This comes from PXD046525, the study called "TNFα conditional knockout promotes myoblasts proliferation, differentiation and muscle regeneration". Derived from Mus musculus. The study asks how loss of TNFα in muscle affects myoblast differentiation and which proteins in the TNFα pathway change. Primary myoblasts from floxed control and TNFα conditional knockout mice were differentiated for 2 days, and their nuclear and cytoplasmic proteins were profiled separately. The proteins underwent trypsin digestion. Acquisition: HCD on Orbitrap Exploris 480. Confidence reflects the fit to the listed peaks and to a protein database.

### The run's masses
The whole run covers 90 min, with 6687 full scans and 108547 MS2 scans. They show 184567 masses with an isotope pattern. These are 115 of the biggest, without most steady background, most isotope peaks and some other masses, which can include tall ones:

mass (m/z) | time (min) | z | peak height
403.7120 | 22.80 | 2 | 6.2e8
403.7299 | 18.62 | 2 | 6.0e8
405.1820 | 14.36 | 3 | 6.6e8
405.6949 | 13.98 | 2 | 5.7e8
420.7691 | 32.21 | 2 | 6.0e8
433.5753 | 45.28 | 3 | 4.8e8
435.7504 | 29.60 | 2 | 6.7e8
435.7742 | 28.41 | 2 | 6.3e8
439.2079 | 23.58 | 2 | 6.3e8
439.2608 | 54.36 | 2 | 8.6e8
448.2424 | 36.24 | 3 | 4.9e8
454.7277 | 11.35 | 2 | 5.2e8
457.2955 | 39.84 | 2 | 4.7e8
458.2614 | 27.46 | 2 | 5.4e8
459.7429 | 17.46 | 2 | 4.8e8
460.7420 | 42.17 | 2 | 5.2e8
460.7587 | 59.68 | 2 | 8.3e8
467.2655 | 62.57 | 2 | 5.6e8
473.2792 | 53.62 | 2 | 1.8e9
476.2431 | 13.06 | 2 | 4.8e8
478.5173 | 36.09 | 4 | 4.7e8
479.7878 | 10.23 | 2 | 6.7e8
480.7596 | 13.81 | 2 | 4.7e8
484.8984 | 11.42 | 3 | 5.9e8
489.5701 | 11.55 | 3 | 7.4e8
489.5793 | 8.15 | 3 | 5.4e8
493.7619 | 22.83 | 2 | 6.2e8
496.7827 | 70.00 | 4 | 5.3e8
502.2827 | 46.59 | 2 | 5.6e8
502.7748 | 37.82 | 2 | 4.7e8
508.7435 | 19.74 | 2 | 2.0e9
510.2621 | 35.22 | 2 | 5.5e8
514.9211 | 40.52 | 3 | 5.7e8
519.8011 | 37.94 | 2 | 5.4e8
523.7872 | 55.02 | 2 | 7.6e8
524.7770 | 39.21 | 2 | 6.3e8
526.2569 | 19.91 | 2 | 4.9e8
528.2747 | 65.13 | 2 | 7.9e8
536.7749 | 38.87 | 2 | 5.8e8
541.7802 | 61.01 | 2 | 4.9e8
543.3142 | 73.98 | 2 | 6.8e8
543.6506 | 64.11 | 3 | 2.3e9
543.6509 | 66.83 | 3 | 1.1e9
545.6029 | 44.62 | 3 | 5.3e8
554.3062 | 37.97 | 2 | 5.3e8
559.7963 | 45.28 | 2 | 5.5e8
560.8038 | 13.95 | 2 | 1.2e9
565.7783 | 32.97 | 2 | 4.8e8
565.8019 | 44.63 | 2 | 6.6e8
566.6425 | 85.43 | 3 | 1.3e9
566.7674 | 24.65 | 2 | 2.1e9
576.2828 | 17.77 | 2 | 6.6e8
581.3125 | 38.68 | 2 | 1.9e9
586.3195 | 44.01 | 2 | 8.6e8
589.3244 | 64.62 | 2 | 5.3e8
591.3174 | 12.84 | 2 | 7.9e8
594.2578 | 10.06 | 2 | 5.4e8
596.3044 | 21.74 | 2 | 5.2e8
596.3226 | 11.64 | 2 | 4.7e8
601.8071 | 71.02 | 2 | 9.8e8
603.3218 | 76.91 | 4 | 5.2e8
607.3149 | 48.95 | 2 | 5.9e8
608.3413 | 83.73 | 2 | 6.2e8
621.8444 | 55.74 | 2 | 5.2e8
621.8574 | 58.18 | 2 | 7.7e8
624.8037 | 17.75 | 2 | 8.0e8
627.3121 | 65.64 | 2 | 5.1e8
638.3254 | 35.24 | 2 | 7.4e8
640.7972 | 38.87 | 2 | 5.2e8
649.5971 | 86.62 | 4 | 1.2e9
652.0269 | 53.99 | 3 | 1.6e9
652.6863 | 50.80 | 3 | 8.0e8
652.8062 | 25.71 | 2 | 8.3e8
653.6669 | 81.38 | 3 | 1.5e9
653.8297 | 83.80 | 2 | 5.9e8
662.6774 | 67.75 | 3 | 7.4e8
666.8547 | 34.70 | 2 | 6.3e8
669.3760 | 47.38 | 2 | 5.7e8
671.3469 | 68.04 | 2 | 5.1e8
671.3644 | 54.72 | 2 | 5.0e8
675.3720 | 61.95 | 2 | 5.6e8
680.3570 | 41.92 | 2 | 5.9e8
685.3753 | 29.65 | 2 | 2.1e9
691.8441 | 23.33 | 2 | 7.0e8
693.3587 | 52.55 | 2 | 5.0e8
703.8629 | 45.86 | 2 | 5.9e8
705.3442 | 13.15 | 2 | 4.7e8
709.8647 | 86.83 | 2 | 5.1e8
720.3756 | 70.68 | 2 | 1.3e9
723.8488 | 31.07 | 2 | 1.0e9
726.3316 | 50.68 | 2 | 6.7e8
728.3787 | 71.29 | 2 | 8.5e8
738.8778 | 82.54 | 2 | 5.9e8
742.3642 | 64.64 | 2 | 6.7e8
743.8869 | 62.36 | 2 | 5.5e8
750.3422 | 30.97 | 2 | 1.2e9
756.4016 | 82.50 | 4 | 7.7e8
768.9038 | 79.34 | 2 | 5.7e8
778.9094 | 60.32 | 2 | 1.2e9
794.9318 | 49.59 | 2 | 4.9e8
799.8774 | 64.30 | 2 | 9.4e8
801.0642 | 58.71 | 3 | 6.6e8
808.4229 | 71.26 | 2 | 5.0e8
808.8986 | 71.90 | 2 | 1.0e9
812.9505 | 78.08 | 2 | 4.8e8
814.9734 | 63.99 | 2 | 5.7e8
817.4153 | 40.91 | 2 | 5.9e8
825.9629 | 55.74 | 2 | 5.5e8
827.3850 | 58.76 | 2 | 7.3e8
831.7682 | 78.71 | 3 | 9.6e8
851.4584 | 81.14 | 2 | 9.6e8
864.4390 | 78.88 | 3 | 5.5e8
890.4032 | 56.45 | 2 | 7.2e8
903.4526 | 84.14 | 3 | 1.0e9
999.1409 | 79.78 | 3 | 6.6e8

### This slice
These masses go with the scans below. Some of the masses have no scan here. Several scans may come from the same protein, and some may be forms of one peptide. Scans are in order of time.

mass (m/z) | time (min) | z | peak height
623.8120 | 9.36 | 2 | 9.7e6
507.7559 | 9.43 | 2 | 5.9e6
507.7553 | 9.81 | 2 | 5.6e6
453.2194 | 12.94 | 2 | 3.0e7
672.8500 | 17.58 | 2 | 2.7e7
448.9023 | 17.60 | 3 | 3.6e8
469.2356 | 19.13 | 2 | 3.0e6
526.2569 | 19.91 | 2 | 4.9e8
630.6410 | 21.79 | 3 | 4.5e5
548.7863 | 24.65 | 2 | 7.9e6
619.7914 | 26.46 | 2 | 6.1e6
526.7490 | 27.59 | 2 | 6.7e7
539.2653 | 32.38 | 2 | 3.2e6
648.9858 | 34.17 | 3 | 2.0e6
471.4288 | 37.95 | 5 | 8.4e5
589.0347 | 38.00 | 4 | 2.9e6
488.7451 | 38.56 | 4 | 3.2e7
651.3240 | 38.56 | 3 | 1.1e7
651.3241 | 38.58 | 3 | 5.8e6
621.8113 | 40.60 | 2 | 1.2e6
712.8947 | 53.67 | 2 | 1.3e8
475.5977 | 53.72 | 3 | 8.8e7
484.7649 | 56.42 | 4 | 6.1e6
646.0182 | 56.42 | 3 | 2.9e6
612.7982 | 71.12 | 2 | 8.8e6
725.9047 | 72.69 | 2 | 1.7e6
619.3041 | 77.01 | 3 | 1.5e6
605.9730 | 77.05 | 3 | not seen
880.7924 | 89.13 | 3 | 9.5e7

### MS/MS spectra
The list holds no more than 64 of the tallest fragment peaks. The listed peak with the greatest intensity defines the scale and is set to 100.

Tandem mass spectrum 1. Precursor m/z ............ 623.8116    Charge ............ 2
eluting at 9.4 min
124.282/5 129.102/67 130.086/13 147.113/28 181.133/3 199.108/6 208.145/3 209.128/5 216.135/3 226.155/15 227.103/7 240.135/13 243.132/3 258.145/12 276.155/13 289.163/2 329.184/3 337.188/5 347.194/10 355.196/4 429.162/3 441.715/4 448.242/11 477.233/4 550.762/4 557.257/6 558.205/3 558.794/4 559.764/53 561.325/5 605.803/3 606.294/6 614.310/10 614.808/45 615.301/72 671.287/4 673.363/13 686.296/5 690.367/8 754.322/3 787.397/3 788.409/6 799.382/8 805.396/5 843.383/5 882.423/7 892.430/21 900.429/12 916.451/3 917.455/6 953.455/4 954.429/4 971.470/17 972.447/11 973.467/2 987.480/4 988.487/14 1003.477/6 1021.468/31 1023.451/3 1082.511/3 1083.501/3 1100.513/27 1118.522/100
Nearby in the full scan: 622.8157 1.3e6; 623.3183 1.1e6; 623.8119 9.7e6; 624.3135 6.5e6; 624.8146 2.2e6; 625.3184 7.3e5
Top candidate: KPESDELTAEK
Match probability: 0.99
Next best: none
Interpreted peaks:
mz,ion
129.102,y1-H2O
130.086,y1-NH3
147.113,y1
199.108,int(PE-CO)
208.145,b2-H2O
209.128,b2-NH3
226.155,b2
227.103,int(PE)
243.132,int(EL)
258.145,y2-H2O
276.155,y2
329.184,y3-H2O
337.188,b3-H2O
347.194,y3
355.196,b3
429.162,int(PESD)
441.715,b8-H2O++
448.242,y4
477.233,b9-H2O++
550.762,b10++
557.257,b5
558.205,int(PESDE)
559.764,y10++
561.325,y5
614.808,parent-H2O++
615.301,parent-NH3++
671.287,int(PESDEL)
686.296,b6
690.367,y6
799.382,b7
805.396,y7
882.423,b8-H2O
892.430,y8
900.429,b8
953.455,b9-H2O
971.470,b9
1021.468,y9
1082.511,b10-H2O
1100.513,b10
1118.522,y10

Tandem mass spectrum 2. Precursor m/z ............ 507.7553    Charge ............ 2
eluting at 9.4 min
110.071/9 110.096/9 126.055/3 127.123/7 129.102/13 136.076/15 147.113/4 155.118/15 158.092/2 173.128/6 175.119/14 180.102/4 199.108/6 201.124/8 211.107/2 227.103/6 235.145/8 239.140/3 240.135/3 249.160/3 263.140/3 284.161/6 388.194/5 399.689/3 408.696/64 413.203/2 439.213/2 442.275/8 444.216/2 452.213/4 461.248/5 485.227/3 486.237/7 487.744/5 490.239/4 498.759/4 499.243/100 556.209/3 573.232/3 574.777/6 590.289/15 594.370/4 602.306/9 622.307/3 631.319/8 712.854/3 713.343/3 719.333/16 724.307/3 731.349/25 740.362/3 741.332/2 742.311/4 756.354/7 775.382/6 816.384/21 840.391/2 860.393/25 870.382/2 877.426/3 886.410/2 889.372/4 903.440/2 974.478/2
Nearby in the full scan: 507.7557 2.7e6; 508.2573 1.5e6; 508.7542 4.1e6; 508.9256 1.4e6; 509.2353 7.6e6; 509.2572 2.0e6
Top candidate: (+26)-KEEC(cam)PAVR
Match probability: 0.85
Next best: none
Interpreted peaks:
mz,ion
127.123,a1
155.118,b1
158.092,y1-NH3
175.119,y1
284.161,b2
413.203,b3
442.275,y4
499.243,parent-NH3++
556.209,b4-NH3
573.232,b4
602.306,y5
713.343,y6-H2O
731.349,y6
840.391,b7
860.393,y7

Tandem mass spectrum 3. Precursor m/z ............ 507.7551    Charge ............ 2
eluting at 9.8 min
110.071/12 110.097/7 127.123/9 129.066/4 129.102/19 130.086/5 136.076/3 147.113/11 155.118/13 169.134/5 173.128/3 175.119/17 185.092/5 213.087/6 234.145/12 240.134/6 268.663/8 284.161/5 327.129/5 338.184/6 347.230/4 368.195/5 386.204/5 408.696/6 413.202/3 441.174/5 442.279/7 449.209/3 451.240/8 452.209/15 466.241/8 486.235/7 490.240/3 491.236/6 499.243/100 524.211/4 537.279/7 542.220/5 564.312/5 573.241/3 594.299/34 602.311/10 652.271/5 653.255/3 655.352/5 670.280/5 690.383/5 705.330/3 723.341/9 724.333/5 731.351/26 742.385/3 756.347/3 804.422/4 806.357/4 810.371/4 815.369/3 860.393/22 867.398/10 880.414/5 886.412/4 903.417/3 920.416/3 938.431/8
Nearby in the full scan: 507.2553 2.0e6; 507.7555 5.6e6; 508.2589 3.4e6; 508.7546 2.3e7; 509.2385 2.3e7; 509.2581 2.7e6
The same precursor as scan 2 and at about the same time. Recurring here: that scan's b2, b3, b4, y1, y4, y5, y6 and y7.
Top candidate: (+26)-KEEC(cam)PAVR
Match probability: 0.80
Next best: none
Interpreted peaks:
mz,ion
127.123,a1
155.118,b1
175.119,y1
284.161,b2
327.129,b5-NH3++
413.202,b3
442.279,y4
499.243,parent-NH3++
573.241,b4
602.311,y5
652.271,b5-H2O
653.255,b5-NH3
670.280,b5
731.351,y6
860.393,y7

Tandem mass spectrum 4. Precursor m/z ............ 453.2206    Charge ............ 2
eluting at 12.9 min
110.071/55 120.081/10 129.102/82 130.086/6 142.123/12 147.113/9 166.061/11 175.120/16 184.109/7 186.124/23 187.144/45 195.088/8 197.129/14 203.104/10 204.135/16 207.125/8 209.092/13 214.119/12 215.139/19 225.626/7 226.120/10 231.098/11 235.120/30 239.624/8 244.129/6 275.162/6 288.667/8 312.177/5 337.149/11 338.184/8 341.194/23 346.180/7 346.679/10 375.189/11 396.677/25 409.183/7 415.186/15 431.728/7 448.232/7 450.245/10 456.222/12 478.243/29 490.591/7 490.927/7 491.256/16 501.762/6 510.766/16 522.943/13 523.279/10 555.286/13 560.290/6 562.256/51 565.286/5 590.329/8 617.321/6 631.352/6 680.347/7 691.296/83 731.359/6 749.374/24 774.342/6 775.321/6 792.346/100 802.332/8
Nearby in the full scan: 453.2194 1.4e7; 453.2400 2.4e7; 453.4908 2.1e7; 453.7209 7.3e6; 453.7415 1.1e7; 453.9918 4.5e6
Top candidate: ITEFCHR
Match probability: 0.99
Next best: none
Interpreted peaks:
mz,ion
110.071,imm H
120.081,imm F
175.120,y1
187.144,a2
197.129,b2-H2O
203.104,int(TE-CO)
215.139,b2
231.098,int(TE)
312.177,y2
337.149,y5-H2O++
396.677,y6++
415.186,y3
491.256,b4
562.256,y4
691.296,y5
774.342,y6-H2O
775.321,y6-NH3
792.346,y6

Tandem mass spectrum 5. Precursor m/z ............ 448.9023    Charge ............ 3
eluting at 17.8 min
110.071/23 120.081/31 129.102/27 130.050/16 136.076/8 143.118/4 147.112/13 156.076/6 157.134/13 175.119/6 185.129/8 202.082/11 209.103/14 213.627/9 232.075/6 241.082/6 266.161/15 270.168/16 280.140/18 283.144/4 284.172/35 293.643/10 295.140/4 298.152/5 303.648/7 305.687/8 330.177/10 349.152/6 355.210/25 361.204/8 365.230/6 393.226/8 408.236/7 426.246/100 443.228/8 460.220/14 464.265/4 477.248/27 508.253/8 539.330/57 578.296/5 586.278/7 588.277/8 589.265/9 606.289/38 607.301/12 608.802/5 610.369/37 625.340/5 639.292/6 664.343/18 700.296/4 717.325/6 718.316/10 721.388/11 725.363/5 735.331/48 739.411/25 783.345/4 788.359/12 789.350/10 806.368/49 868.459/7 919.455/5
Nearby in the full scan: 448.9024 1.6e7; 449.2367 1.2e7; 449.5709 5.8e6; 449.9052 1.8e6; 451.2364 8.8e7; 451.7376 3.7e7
Top candidate: KSNFEEALAAHK
Match probability: 0.99
Next best: none
Interpreted peaks:
mz,ion
110.071,imm H
120.081,imm F
129.102,y1-H2O
147.112,y1
157.134,int(AL-CO)
185.129,int(AL)
202.082,int(SN)
209.103,int(AH)
213.627,y4++
266.161,y2-H2O
270.168,y5++
280.140,int(AAH)
284.172,y2
303.648,b5++
305.687,y6++
330.177,b3
349.152,int(SNF)
355.210,y3
361.204,y7-H2O++
393.226,int(LAAH)
408.236,y4-H2O
426.246,y4
443.228,parent-NH3+++
460.220,b4-NH3
477.248,b4
539.330,y5
578.296,a5
588.277,b5-H2O
589.265,b5-NH3
606.289,b5
608.802,y11++
610.369,y6
717.325,b6-H2O
735.331,b6
739.411,y7
788.359,b7-H2O
806.368,b7
868.459,y8
919.455,b8

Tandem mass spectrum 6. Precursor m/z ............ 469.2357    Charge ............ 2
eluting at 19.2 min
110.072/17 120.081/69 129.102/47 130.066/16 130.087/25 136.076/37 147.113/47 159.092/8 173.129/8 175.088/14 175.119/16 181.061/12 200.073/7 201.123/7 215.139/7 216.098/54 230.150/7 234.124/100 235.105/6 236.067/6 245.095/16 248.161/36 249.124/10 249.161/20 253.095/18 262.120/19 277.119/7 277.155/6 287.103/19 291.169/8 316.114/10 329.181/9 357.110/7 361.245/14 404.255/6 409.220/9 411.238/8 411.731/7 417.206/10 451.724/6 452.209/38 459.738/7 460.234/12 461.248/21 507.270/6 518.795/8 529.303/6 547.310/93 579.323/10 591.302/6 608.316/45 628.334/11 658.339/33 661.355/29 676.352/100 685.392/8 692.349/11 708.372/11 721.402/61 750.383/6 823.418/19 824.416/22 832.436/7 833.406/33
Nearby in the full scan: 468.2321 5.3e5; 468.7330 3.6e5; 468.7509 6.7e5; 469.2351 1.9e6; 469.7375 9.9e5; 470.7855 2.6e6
Top candidate: NFEGEITK
Match probability: 0.99
Next best: none
Interpreted peaks:
mz,ion
120.081,imm F
129.102,y1-H2O
130.087,y1-NH3
147.113,y1
215.139,int(IT)
230.150,y2-H2O
234.124,a2
245.095,b2-NH3
248.161,y2
249.124,int(FE-CO)
262.120,b2
277.119,int(FE)
316.114,int(EGE)
361.245,y3
460.234,parent-H2O++
529.303,y5-H2O
547.310,y5
658.339,y6-H2O
676.352,y6
823.418,y7

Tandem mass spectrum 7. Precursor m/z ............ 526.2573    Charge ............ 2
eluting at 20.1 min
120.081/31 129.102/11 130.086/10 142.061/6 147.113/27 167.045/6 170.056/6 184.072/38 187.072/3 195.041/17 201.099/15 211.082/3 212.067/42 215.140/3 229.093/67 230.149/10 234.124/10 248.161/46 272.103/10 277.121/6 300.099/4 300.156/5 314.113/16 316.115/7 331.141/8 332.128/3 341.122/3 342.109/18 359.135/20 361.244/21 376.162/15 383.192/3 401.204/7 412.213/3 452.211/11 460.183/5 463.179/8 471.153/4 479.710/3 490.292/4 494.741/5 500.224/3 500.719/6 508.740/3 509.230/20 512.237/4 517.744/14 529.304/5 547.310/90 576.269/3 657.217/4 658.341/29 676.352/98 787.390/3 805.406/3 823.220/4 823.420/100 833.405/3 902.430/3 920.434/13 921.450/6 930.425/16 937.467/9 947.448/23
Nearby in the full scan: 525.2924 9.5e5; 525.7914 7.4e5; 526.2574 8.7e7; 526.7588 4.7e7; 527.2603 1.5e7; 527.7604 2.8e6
Relative to scan 6, the neutral mass is about 114.04 Da heavier. Recurring here: that scan's y1, y2, y3, y5, y6 and y7. Moved by the same mass: scan 6's b2 to 376.162 (b3 here).
Top candidate: NNFEGEITK
Match probability: 0.99
Next best: none
Interpreted peaks:
mz,ion
120.081,imm F
129.102,y1-H2O
130.086,y1-NH3
147.113,y1
187.072,int(EG)
201.099,a2
211.082,b2-H2O
212.067,b2-NH3
215.140,int(IT)
229.093,b2
230.149,y2-H2O
248.161,y2
277.121,int(FE)
300.156,int(GEI)
316.115,int(EGE)
359.135,b3-NH3
361.244,y3
376.162,b3
401.204,int(GEIT)
412.213,y7++
490.292,y4
517.744,parent-NH3++
529.304,y5-H2O
547.310,y5
658.341,y6-H2O
676.352,y6
805.406,y7-H2O
823.420,y7
920.434,y8-NH3
937.467,y8

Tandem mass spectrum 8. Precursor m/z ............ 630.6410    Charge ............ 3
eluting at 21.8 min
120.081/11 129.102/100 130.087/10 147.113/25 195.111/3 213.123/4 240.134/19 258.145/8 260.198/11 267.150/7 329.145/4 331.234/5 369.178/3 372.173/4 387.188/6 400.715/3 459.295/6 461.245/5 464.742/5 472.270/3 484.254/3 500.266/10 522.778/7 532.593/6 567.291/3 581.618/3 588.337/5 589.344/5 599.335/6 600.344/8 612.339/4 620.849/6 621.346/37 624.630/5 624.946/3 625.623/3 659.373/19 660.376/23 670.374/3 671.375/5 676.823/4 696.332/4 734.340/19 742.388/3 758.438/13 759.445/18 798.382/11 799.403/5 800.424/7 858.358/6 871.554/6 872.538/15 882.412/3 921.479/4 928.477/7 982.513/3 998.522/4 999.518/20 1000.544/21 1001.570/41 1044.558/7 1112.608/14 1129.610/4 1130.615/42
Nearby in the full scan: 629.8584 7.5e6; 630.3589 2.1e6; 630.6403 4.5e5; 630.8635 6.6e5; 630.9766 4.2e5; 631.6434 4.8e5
Top candidate: FFKN(deam)GDTASPKEYTAGR
Match probability: 0.80
Next best: none
Interpreted peaks:
mz,ion
120.081,imm F
267.150,a2
461.245,y8++
532.593,y15+++
567.291,y5
581.618,y16+++
624.630,parent-H2O+++
676.823,y13++
696.332,y6
734.340,y14++
798.382,y15++
882.412,b8
921.479,y8

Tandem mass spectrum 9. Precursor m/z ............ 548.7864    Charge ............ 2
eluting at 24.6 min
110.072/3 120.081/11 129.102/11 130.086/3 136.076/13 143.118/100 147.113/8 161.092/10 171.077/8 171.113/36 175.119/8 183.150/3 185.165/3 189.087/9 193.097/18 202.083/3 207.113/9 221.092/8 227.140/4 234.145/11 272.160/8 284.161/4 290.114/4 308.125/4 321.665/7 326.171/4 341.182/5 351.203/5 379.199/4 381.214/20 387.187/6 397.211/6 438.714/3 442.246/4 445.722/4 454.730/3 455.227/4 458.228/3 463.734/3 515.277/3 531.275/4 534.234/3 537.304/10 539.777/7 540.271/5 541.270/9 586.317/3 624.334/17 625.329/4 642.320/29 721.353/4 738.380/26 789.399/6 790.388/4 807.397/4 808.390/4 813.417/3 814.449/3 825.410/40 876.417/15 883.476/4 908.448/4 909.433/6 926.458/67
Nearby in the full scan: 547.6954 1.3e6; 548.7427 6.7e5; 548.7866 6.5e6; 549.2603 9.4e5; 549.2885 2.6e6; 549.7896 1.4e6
Top candidate: GITSNSGVFSK
Match probability: 0.99
Next best: none
Interpreted peaks:
mz,ion
120.081,imm F
129.102,y1-H2O
130.086,y1-NH3
143.118,a2
147.113,y1
161.092,int(TS-CO)
171.077,int(TS-H2O)
171.113,b2
189.087,int(TS)
202.083,int(SN)
234.145,y2
272.160,b3
341.182,b4-H2O
381.214,y3
454.730,y9-H2O++
455.227,b5-H2O
463.734,y9++
537.304,y5
539.777,parent-H2O++
540.271,parent-NH3++
624.334,y6
721.353,y7-NH3
738.380,y7
807.397,y8-H2O
808.390,y8-NH3
825.410,y8
908.448,y9-H2O
909.433,y9-NH3
926.458,y9

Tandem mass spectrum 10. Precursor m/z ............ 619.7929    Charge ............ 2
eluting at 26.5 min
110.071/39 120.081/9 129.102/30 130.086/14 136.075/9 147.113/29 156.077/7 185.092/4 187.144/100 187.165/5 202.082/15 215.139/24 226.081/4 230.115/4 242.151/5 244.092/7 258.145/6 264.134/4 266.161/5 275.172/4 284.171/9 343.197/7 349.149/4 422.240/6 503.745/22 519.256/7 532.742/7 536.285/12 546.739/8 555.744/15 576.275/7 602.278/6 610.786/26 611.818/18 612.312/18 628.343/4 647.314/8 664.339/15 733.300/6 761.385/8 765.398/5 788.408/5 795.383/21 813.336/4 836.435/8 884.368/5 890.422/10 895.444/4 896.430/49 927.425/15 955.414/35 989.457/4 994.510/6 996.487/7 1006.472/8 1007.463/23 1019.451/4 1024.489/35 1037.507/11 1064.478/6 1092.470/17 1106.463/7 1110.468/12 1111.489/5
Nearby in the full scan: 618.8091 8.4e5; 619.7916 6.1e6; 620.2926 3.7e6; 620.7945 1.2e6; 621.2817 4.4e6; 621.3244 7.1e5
Relative to scan 5, this peptide measures about 106.11 Da lighter. Recurring here: scan 5's y1 and y2. Moved by the same mass: scan 5's b8 to 813.336 (b7 here).
Top candidate: SNFEEALAAHK, carrying a sodium ion in place of a proton (+21.982 Da) at an undetermined site
Match probability: 0.90
Next best: none
Interpreted peaks:
mz,ion
110.071,imm H
120.081,imm F
129.102,y1-H2O
130.086,y1-NH3
147.113,y1
202.082,b2
266.161,y2-H2O
284.171,y2
349.149,b3
519.256,y9++
546.739,b10++
576.275,y10++
610.786,parent-H2O++
761.385,y7
813.336,b7
884.368,b8
890.422,y8
955.414,b9
1037.507,y9
1064.478,a10
1092.470,b10

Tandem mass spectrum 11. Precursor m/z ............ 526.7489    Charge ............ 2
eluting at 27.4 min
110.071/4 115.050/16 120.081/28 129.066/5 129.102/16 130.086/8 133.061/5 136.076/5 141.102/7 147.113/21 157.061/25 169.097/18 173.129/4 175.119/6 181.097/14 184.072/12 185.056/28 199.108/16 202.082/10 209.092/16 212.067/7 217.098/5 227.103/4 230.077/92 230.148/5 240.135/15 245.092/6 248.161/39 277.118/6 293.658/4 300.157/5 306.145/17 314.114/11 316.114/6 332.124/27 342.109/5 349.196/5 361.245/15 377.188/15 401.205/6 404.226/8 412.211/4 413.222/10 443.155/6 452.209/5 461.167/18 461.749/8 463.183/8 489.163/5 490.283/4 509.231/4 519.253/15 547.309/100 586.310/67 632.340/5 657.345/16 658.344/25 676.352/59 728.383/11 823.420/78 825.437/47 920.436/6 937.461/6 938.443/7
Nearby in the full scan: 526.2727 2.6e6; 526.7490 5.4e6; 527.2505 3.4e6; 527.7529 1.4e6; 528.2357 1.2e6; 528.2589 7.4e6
Relative to scan 7, this peptide measures about 0.98 Da heavier. Shared peaks include scan 7's y1, y2, y3, y4, y5, y6, y7 and y7++. Moved by the same mass: scan 7's b2 to 230.077, y8 to 938.443.
Top candidate: NN(deam)FEGEITK
Match probability: 0.70
Next best: N(deam)NFEGEITK - 0.30
The peaks do not settle the modification site.
Interpreted peaks, taking the likeliest candidate:
mz,ion
120.081,imm F
129.102,y1-H2O
130.086,y1-NH3
147.113,y1
202.082,a2
212.067,b2-H2O
230.077,b2
230.148,y2-H2O
248.161,y2
277.118,int(FE)
300.157,int(GEI)
316.114,int(EGE)
361.245,y3
401.205,int(GEIT)
412.211,y7++
463.183,int(FEGE)
489.163,b4-NH3
490.283,y4
547.309,y5
658.344,y6-H2O
676.352,y6
823.420,y7
920.436,y8-H2O
938.443,y8

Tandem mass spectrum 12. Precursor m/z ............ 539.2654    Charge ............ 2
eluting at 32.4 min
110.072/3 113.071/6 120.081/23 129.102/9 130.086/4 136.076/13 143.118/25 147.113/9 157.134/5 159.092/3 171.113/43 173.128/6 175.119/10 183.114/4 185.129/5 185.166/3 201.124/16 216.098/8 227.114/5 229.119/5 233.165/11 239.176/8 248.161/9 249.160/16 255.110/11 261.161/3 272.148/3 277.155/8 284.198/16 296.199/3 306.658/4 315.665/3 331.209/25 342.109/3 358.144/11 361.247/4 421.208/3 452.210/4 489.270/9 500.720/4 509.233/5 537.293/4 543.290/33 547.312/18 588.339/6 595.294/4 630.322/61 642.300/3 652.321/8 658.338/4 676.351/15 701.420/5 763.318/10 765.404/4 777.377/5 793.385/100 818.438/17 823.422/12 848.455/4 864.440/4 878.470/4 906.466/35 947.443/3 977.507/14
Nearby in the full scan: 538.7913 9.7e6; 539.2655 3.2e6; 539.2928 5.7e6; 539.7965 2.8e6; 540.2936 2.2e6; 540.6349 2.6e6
Against scan 7, this peptide measures about 26.02 Da heavier. Recurring here: that scan's y1, y2, y3, y5, y6 and y7. Shifted by that mass: scan 7's b2 to 255.110.
Top candidate: (+26)-NNFEGEITK
Match probability: 0.75
Next best: none
Interpreted peaks:
mz,ion
113.071,a1
120.081,imm F
129.102,y1-H2O
130.086,y1-NH3
147.113,y1
227.114,a2
248.161,y2
255.110,b2
361.247,y3
547.312,y5
658.338,y6-H2O
676.351,y6
823.422,y7

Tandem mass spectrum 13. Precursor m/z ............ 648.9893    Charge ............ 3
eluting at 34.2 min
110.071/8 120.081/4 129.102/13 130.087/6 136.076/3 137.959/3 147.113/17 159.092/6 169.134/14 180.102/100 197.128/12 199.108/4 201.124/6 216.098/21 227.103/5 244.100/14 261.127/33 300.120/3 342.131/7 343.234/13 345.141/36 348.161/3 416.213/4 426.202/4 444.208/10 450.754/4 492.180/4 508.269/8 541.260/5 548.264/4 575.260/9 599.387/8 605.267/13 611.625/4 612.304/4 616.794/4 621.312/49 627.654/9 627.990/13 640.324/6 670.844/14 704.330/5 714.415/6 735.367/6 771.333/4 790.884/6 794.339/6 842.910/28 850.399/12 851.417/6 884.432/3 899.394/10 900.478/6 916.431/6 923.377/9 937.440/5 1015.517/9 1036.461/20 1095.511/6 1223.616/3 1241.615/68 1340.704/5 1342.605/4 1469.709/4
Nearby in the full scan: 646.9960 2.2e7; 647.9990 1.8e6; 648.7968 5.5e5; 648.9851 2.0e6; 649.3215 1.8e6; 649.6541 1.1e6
Top candidate: LM(ox)SQEVPEDWDKQPVK
Match probability: 0.90
Next best: none
Interpreted peaks:
mz,ion
129.102,y1-H2O
130.087,y1-NH3
147.113,y1
159.092,imm W
197.128,b2-CH4SO
199.108,int(PE-CO)
216.098,int(SQ)
227.103,int(PE)
261.127,b2
342.131,int(PED)
343.234,y3
345.141,int(SQE)
348.161,b3
444.208,int(SQEV)
450.754,y7++
492.180,int(M(ox)SQE)
508.269,y8++
541.260,b5-CH4SO
599.387,y5
605.267,b5
612.304,y10-H2O++
621.312,y10++
627.654,parent-CH4SO+++
627.990,parent-CH4SO+++ isotope
670.844,y11++
704.330,b6
714.415,y6
735.367,y12++
771.333,int(PEDWDK)
790.884,y13-NH3++
842.910,y14++
850.399,b14++
884.432,y15-CH4SO++
900.478,y7
916.431,y15++
1015.517,y8
1223.616,y10-H2O
1241.615,y10
1340.704,y11
1469.709,y12

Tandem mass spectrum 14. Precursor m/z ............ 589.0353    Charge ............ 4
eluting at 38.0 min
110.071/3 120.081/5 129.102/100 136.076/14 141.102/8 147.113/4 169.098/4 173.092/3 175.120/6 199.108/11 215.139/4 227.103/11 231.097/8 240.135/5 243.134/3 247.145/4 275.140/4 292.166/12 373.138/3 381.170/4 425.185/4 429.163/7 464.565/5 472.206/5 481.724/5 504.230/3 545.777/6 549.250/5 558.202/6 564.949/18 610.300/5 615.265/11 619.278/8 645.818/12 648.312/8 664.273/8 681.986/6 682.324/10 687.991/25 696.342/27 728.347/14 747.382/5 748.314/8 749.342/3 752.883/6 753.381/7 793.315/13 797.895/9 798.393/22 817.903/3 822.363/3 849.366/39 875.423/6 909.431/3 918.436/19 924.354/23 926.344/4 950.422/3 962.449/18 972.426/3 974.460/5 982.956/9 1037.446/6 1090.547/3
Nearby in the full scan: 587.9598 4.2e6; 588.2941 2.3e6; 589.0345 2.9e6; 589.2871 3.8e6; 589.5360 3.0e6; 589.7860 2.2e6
Top candidate: YKPESDELTAEKITEFC(cam)HR
Match probability: 0.99
Next best: none
Interpreted peaks:
mz,ion
110.071,imm H
120.081,imm F
136.076,imm Y
173.092,int(TA)
175.120,y1
199.108,int(PE-CO)
215.139,int(LT)
227.103,int(PE)
231.097,int(TE)
243.134,int(EL)
275.140,b2-NH3
292.166,b2
425.185,b7++
429.163,int(PESD)
464.565,b12+++
472.206,y3
481.724,b8++
545.777,y8++
558.202,int(PESDE)
610.300,y9++
619.278,y4
645.818,y10++
687.991,y17+++
696.342,b12++
748.314,y5
752.883,b13++
753.381,b13++ isotope
849.366,b7
909.431,y15-H2O++
918.436,y15++
962.449,b8
982.956,y16++
1090.547,y8

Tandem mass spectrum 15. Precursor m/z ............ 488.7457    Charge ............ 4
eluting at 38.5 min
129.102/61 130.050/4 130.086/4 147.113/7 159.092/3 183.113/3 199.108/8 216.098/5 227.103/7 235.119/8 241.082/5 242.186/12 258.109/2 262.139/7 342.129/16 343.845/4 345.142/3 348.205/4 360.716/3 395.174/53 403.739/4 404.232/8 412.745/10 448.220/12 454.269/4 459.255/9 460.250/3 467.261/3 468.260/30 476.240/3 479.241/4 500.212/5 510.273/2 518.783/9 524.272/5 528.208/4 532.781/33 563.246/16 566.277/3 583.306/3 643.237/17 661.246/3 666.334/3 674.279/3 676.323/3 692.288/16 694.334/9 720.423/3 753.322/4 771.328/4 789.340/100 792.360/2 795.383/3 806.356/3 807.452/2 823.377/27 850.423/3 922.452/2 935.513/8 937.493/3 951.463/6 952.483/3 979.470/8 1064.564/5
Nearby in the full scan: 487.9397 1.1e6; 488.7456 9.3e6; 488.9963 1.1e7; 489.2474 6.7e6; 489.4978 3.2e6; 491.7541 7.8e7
Top candidate: IKPHLMSQEVPEDWDK
Match probability: 0.99
Next best: none
Interpreted peaks:
mz,ion
129.102,y1-H2O
130.086,y1-NH3
147.113,y1
159.092,imm W
199.108,int(PE-CO)
216.098,y3-NH3++
227.103,int(PE)
235.119,int(PH)
242.186,b2
258.109,int(QE)
262.139,y2
342.129,int(PED)
345.142,int(SQE)
348.205,int(PHL)
360.716,b6++
395.174,y6++
404.232,b7++
448.220,y3
459.255,b8-H2O++
468.260,b8++
479.241,int(PHLM)
524.272,b9-NH3++
528.208,int(PEDW)
532.781,b9++
563.246,y4
566.277,int(PHLMS)
643.237,int(PEDWD)
674.279,y5-H2O
692.288,y5
694.334,int(PHLMSQ)
720.423,b6
771.328,y6-H2O
789.340,y6
807.452,b7
935.513,b8
1064.564,b9

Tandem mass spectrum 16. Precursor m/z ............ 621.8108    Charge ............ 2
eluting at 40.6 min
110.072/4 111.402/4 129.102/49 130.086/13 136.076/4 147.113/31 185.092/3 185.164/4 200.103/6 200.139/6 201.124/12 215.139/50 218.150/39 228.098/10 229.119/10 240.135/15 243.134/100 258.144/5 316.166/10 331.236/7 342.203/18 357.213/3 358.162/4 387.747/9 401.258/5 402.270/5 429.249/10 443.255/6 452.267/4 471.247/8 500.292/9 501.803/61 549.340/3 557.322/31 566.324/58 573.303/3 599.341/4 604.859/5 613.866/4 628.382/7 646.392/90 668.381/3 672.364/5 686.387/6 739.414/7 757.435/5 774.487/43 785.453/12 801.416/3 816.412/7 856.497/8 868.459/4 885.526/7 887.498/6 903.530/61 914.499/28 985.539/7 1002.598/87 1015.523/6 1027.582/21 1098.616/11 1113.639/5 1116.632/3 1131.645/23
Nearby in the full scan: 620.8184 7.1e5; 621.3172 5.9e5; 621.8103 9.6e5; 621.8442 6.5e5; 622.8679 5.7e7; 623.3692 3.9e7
Top candidate: no reliable match

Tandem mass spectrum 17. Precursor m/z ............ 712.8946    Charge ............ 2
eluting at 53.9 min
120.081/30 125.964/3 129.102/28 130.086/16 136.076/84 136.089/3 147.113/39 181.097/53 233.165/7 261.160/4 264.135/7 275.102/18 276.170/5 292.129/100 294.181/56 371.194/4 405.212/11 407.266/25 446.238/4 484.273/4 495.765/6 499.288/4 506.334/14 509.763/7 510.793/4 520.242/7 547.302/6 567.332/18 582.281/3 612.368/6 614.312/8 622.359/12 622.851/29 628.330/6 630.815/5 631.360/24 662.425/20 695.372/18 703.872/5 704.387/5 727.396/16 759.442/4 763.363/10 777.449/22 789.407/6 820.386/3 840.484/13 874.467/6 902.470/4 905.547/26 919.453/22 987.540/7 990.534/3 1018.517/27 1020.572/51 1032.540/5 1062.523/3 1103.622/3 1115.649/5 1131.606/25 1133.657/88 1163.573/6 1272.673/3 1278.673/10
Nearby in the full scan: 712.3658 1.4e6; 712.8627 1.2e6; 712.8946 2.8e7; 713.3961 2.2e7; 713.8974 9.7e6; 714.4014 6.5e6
Top candidate: YQLDKDGVVLFK
Match probability: 0.99
Next best: none
Interpreted peaks:
mz,ion
120.081,imm F
129.102,y1-H2O
130.086,y1-NH3
136.076,imm Y
147.113,y1
233.165,int(LF-CO)
261.160,int(LF)
264.135,a2
275.102,b2-NH3
276.170,y2-H2O
292.129,b2
294.181,y2
371.194,int(DGVV)
405.212,b3
407.266,y3
506.334,y4
509.763,b9++
510.793,y9++
520.242,b4
567.332,y10++
622.359,y11-H2O++
622.851,y11-NH3++
631.360,y11++
662.425,y6
759.442,y7-H2O
763.363,b6
777.449,y7
820.386,b7
905.547,y8
919.453,b8
1018.517,b9
1020.572,y9
1115.649,y10-H2O
1131.606,b10
1133.657,y10
1278.673,b11

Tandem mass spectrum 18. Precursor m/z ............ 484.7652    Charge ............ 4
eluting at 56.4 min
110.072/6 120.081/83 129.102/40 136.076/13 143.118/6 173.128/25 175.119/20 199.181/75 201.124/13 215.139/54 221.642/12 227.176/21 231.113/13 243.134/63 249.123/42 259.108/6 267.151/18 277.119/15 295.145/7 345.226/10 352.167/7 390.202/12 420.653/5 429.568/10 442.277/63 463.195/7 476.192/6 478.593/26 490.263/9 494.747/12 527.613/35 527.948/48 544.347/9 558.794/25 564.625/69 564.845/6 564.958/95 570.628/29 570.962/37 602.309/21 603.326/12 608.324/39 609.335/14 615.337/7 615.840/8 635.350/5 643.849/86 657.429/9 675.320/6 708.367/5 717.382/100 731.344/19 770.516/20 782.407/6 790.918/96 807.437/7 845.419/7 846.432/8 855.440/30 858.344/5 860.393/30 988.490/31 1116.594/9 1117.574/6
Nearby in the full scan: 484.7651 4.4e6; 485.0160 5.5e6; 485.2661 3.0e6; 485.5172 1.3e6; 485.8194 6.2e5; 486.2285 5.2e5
Compared with scan 2, this peptide measures about 921.54 Da heavier. The peaks in common include that scan's y1, y4, y5, y6 and y7.
Top candidate: ILEFFGLKKEEC(cam)PAVR
Match probability: 0.99
Next best: none
Interpreted peaks:
mz,ion
120.081,imm F
175.119,y1
199.181,a2
215.139,int(LE-CO)
221.642,y4++
227.176,b2
243.134,int(LE)
249.123,int(EF-CO)
259.108,int(EF-H2O)
267.151,int(FF-CO)
277.119,int(EF)
295.145,int(FF)
345.226,y3
352.167,int(FFG)
390.202,int(LEF)
429.568,y11+++
442.277,y4
478.593,y12+++
494.747,y8++
527.613,y13+++
527.948,y13+++ isotope
558.794,y9++
570.628,y14+++
570.962,y14+++ isotope
602.309,y5
608.324,y15+++
615.337,y10++
615.840,y10++ isotope
643.849,y11++
717.382,y12++
731.344,y6
782.407,y13-NH3++
790.918,y13++
846.432,y14-H2O++
855.440,y14++
860.393,y7
988.490,y8
1116.594,y9

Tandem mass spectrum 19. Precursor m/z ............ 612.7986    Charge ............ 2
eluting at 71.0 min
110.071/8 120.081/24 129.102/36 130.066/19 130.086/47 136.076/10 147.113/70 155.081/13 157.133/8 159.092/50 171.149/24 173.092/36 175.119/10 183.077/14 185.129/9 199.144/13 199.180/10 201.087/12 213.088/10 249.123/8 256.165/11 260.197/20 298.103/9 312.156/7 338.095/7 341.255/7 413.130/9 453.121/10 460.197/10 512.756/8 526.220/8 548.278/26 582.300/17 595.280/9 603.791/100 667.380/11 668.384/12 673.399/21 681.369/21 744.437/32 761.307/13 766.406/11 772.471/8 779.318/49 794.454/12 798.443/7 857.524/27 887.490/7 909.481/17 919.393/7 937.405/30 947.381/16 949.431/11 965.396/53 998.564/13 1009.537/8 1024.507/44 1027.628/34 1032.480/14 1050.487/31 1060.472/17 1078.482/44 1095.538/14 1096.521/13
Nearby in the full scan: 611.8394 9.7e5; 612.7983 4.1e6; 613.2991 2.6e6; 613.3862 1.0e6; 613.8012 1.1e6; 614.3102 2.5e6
Top candidate: EADDIVNWLK and a sodium ion in place of a proton (+21.982 Da), position not fixed by the fragments
Match probability: 0.90
Next best: none
Interpreted peaks:
mz,ion
129.102,y1-H2O
130.086,y1-NH3
147.113,y1
159.092,imm W
173.092,a2
183.077,b2-H2O
201.087,b2
260.197,y2
338.095,b3
453.121,b4
512.756,y8++
548.278,y9++
603.791,parent-H2O++
761.307,b7-H2O
772.471,y6
779.318,b7
887.490,y7
937.405,a8
947.381,b8-H2O
965.396,b8
1024.507,y8
1050.487,a9
1060.472,b9-H2O
1078.482,b9
1095.538,y9

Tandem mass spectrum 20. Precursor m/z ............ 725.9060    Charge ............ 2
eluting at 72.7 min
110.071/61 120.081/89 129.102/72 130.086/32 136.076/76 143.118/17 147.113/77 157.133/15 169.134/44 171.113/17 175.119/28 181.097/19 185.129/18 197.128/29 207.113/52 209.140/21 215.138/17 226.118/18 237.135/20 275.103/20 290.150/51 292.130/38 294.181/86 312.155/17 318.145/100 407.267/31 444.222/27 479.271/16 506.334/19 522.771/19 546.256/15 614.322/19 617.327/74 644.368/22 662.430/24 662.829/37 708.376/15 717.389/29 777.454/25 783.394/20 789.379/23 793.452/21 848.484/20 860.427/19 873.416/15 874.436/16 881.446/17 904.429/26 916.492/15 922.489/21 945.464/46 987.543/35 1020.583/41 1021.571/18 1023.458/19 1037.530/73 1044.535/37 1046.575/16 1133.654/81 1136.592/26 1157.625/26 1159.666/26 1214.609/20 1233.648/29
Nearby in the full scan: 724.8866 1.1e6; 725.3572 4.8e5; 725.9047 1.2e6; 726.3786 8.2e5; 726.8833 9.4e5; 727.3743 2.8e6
Relative to scan 17, the neutral mass is about 26.02 Da heavier. Shared peaks include that scan's y1, y2, y3, y4, y6, y7, y9 and y10. Moved by the same mass: scan 17's b2 to 318.145, b4 to 546.256, b6 to 789.379, b8 to 945.464, b9 to 1044.535.
Top candidate: (+26)-YQLDKDGVVLFK
Match probability: 0.50
Next best: none
Interpreted peaks:
mz,ion
120.081,imm F
129.102,y1-H2O
130.086,y1-NH3
136.076,imm Y
147.113,y1
290.150,a2
294.181,y2
318.145,b2
407.267,y3
506.334,y4
522.771,b9++
546.256,b4
662.430,y6
717.389,parent-NH3++
777.454,y7
789.379,b6
945.464,b8
1020.583,y9
1044.535,b9
1133.654,y10
1157.625,b10

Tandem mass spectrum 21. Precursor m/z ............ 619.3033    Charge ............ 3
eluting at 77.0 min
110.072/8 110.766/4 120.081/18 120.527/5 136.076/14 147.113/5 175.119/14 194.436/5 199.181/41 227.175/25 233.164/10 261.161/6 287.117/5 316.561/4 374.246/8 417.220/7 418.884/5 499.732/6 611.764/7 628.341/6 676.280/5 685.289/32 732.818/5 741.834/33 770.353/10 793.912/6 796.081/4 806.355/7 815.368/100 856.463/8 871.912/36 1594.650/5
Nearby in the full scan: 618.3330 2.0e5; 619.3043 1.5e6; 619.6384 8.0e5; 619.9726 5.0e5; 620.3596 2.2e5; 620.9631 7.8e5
Top candidate: ILFIFIDSDHTDNQR and a sodium ion in place of a proton (+21.982 Da), position not fixed by the fragments
Match probability: 0.90
Next best: none
Interpreted peaks:
mz,ion
110.072,imm H
120.081,imm F
175.119,y1
199.181,a2
227.175,b2
233.164,int(LF-CO)
261.161,int(LF)
374.246,b3
417.220,y3
611.764,y10++
676.280,y11-H2O++
685.289,y11++
741.834,y12++
770.353,y6
806.355,y13-H2O++
815.368,y13++
871.912,y14++

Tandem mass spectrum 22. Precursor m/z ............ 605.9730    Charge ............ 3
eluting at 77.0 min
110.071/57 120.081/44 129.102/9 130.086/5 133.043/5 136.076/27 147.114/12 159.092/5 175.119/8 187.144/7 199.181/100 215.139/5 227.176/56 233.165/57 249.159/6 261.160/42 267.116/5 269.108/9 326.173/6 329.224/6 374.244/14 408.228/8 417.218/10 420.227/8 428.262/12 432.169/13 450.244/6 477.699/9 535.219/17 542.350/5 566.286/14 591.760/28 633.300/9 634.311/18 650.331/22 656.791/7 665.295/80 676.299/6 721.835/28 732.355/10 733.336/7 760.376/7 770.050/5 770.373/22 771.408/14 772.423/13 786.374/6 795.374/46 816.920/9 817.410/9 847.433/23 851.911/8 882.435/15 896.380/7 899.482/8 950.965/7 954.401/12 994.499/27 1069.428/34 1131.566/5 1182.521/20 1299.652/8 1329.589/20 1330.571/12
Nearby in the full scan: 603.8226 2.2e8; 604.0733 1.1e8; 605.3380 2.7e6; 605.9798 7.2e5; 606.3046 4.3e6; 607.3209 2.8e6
Top candidate: ILFIFIDS(-h2o)DHTDNQR
Match probability: 0.40
Next best: ILFIFIDSD(-h2o)HTDNQR - 0.40
The peaks do not settle the modification site.
Interpreted peaks, taking the likeliest candidate:
mz,ion
110.071,imm H
120.081,imm F
175.119,y1
199.181,a2
227.176,b2
233.165,int(LF-CO)
261.160,int(LF)
374.244,b3
408.228,int(FIF)
417.218,y3
477.699,y8++
535.219,y9++
591.760,y10++
633.300,y5
665.295,y11++
721.835,y12++
786.374,y13-H2O++
795.374,y13++
851.911,y14++
954.401,y8
1069.428,y9
1182.521,y10
1329.589,y11

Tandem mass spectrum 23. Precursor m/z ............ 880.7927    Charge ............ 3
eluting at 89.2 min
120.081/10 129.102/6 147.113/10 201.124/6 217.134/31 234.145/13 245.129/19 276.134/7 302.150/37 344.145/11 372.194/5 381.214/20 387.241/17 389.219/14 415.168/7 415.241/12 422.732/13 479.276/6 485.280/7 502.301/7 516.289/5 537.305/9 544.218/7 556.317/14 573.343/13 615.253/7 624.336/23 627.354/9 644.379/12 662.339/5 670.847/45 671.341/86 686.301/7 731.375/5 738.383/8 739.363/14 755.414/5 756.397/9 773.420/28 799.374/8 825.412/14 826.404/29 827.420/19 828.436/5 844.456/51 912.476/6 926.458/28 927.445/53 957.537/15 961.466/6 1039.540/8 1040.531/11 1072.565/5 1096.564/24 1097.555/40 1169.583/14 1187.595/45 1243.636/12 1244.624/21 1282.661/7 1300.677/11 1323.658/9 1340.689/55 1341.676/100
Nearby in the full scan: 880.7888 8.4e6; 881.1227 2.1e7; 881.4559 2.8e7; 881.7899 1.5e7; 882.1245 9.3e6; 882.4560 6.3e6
Relative to scan 9, this peptide measures about 1543.80 Da heavier. Shared peaks include scan 9's y1, y2, y3, y5, y6, y7, y8 and y9.
Top candidate: QFLLAAEAIDDIPFGITSNSGVFSK
Match probability: 0.99
Next best: none
Interpreted peaks:
mz,ion
120.081,imm F
129.102,y1-H2O
147.113,y1
217.134,int(PF-CO)
234.145,y2
245.129,int(PF)
276.134,b2
302.150,int(PFG)
344.145,int(IDD)
372.194,b3-NH3
381.214,y3
389.219,b3
485.280,b4-NH3
502.301,b4
537.305,y5
556.317,b5-NH3
573.343,b5
624.336,y6
627.354,b6-NH3
644.379,b6
662.339,y13-NH3++
670.847,y13++
738.383,y7
755.414,b7-H2O
756.397,b7-NH3
773.420,b7
825.412,y8
844.456,b8
926.458,y9
957.537,b9
1039.540,y10
1072.565,b10
1096.564,y11
1169.583,b11-H2O
1187.595,b11
1243.636,y12
1282.661,b12-H2O
1300.677,b12
1323.658,y13-NH3
1340.689,y13

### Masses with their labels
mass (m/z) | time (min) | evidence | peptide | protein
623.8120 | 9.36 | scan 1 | KPESDELTAEK | P4hb
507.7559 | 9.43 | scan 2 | (+26)-KEEC(cam)PAVR | P4hb
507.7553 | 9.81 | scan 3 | (+26)-KEEC(cam)PAVR (uncertain) | P4hb, if the peptide is right
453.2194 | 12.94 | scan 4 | ITEFCHR | P4hb
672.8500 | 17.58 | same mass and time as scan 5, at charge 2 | KSNFEEALAAHK | P4hb
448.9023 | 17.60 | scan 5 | KSNFEEALAAHK | P4hb
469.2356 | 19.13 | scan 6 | NFEGEITK | P4hb
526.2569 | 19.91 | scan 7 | NNFEGEITK | P4hb
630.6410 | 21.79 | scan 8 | FFKN(deam)GDTASPKEYTAGR (uncertain) | P4hb, if the peptide is right
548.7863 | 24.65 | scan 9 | GITSNSGVFSK | P4hb
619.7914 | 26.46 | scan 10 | SNFEEALAAHK + a sodium ion in place of a proton (+21.982 Da) (site open) | P4hb
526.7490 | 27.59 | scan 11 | NN(deam)FEGEITK (site uncertain) | P4hb
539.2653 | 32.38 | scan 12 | (+26)-NNFEGEITK (uncertain) | P4hb, if the peptide is right
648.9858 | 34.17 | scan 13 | LM(ox)SQEVPEDWDKQPVK | P4hb
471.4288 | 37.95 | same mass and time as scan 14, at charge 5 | YKPESDELTAEKITEFC(cam)HR | P4hb
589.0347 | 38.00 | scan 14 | YKPESDELTAEKITEFC(cam)HR | P4hb
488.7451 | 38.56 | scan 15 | IKPHLMSQEVPEDWDK | P4hb
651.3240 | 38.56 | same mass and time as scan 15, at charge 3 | IKPHLMSQEVPEDWDK | P4hb
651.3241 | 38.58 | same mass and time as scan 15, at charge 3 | IKPHLMSQEVPEDWDK | P4hb
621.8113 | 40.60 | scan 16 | unlabelled | -
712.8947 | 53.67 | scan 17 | YQLDKDGVVLFK | P4hb
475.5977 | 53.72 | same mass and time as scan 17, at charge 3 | YQLDKDGVVLFK | P4hb
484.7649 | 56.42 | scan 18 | ILEFFGLKKEEC(cam)PAVR | P4hb
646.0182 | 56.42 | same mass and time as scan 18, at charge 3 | ILEFFGLKKEEC(cam)PAVR | P4hb
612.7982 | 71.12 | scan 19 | EADDIVNWLK plus a sodium ion in place of a proton (+21.982 Da), site not determined | P4hb
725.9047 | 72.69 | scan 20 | (+26)-YQLDKDGVVLFK (uncertain) | P4hb, if the peptide is right
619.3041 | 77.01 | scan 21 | ILFIFIDSDHTDNQR plus a sodium ion in place of a proton (+21.982 Da), site not determined | P4hb
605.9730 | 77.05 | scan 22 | ILFIFIDS(-h2o)DHTDNQR (only a guess) | P4hb, if the peptide is right
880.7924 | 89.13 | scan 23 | QFLLAAEAIDDIPFGITSNSGVFSK | P4hb

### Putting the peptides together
- Scans 1, 2, 4, 5, 6, 7, 9, 10, 11, 13, 14, 15, 17, 18, 19, 21 and 23: 16 peptides of Protein disulfide-isomerase (P4hb, P09103). These scans cover residues 33-44, 123-132, 173-209, 216-224, 288-318, 329-347 and 353-372 of its 509 residues. Scans 3, 8, 12, 20 and 22 may belong here too.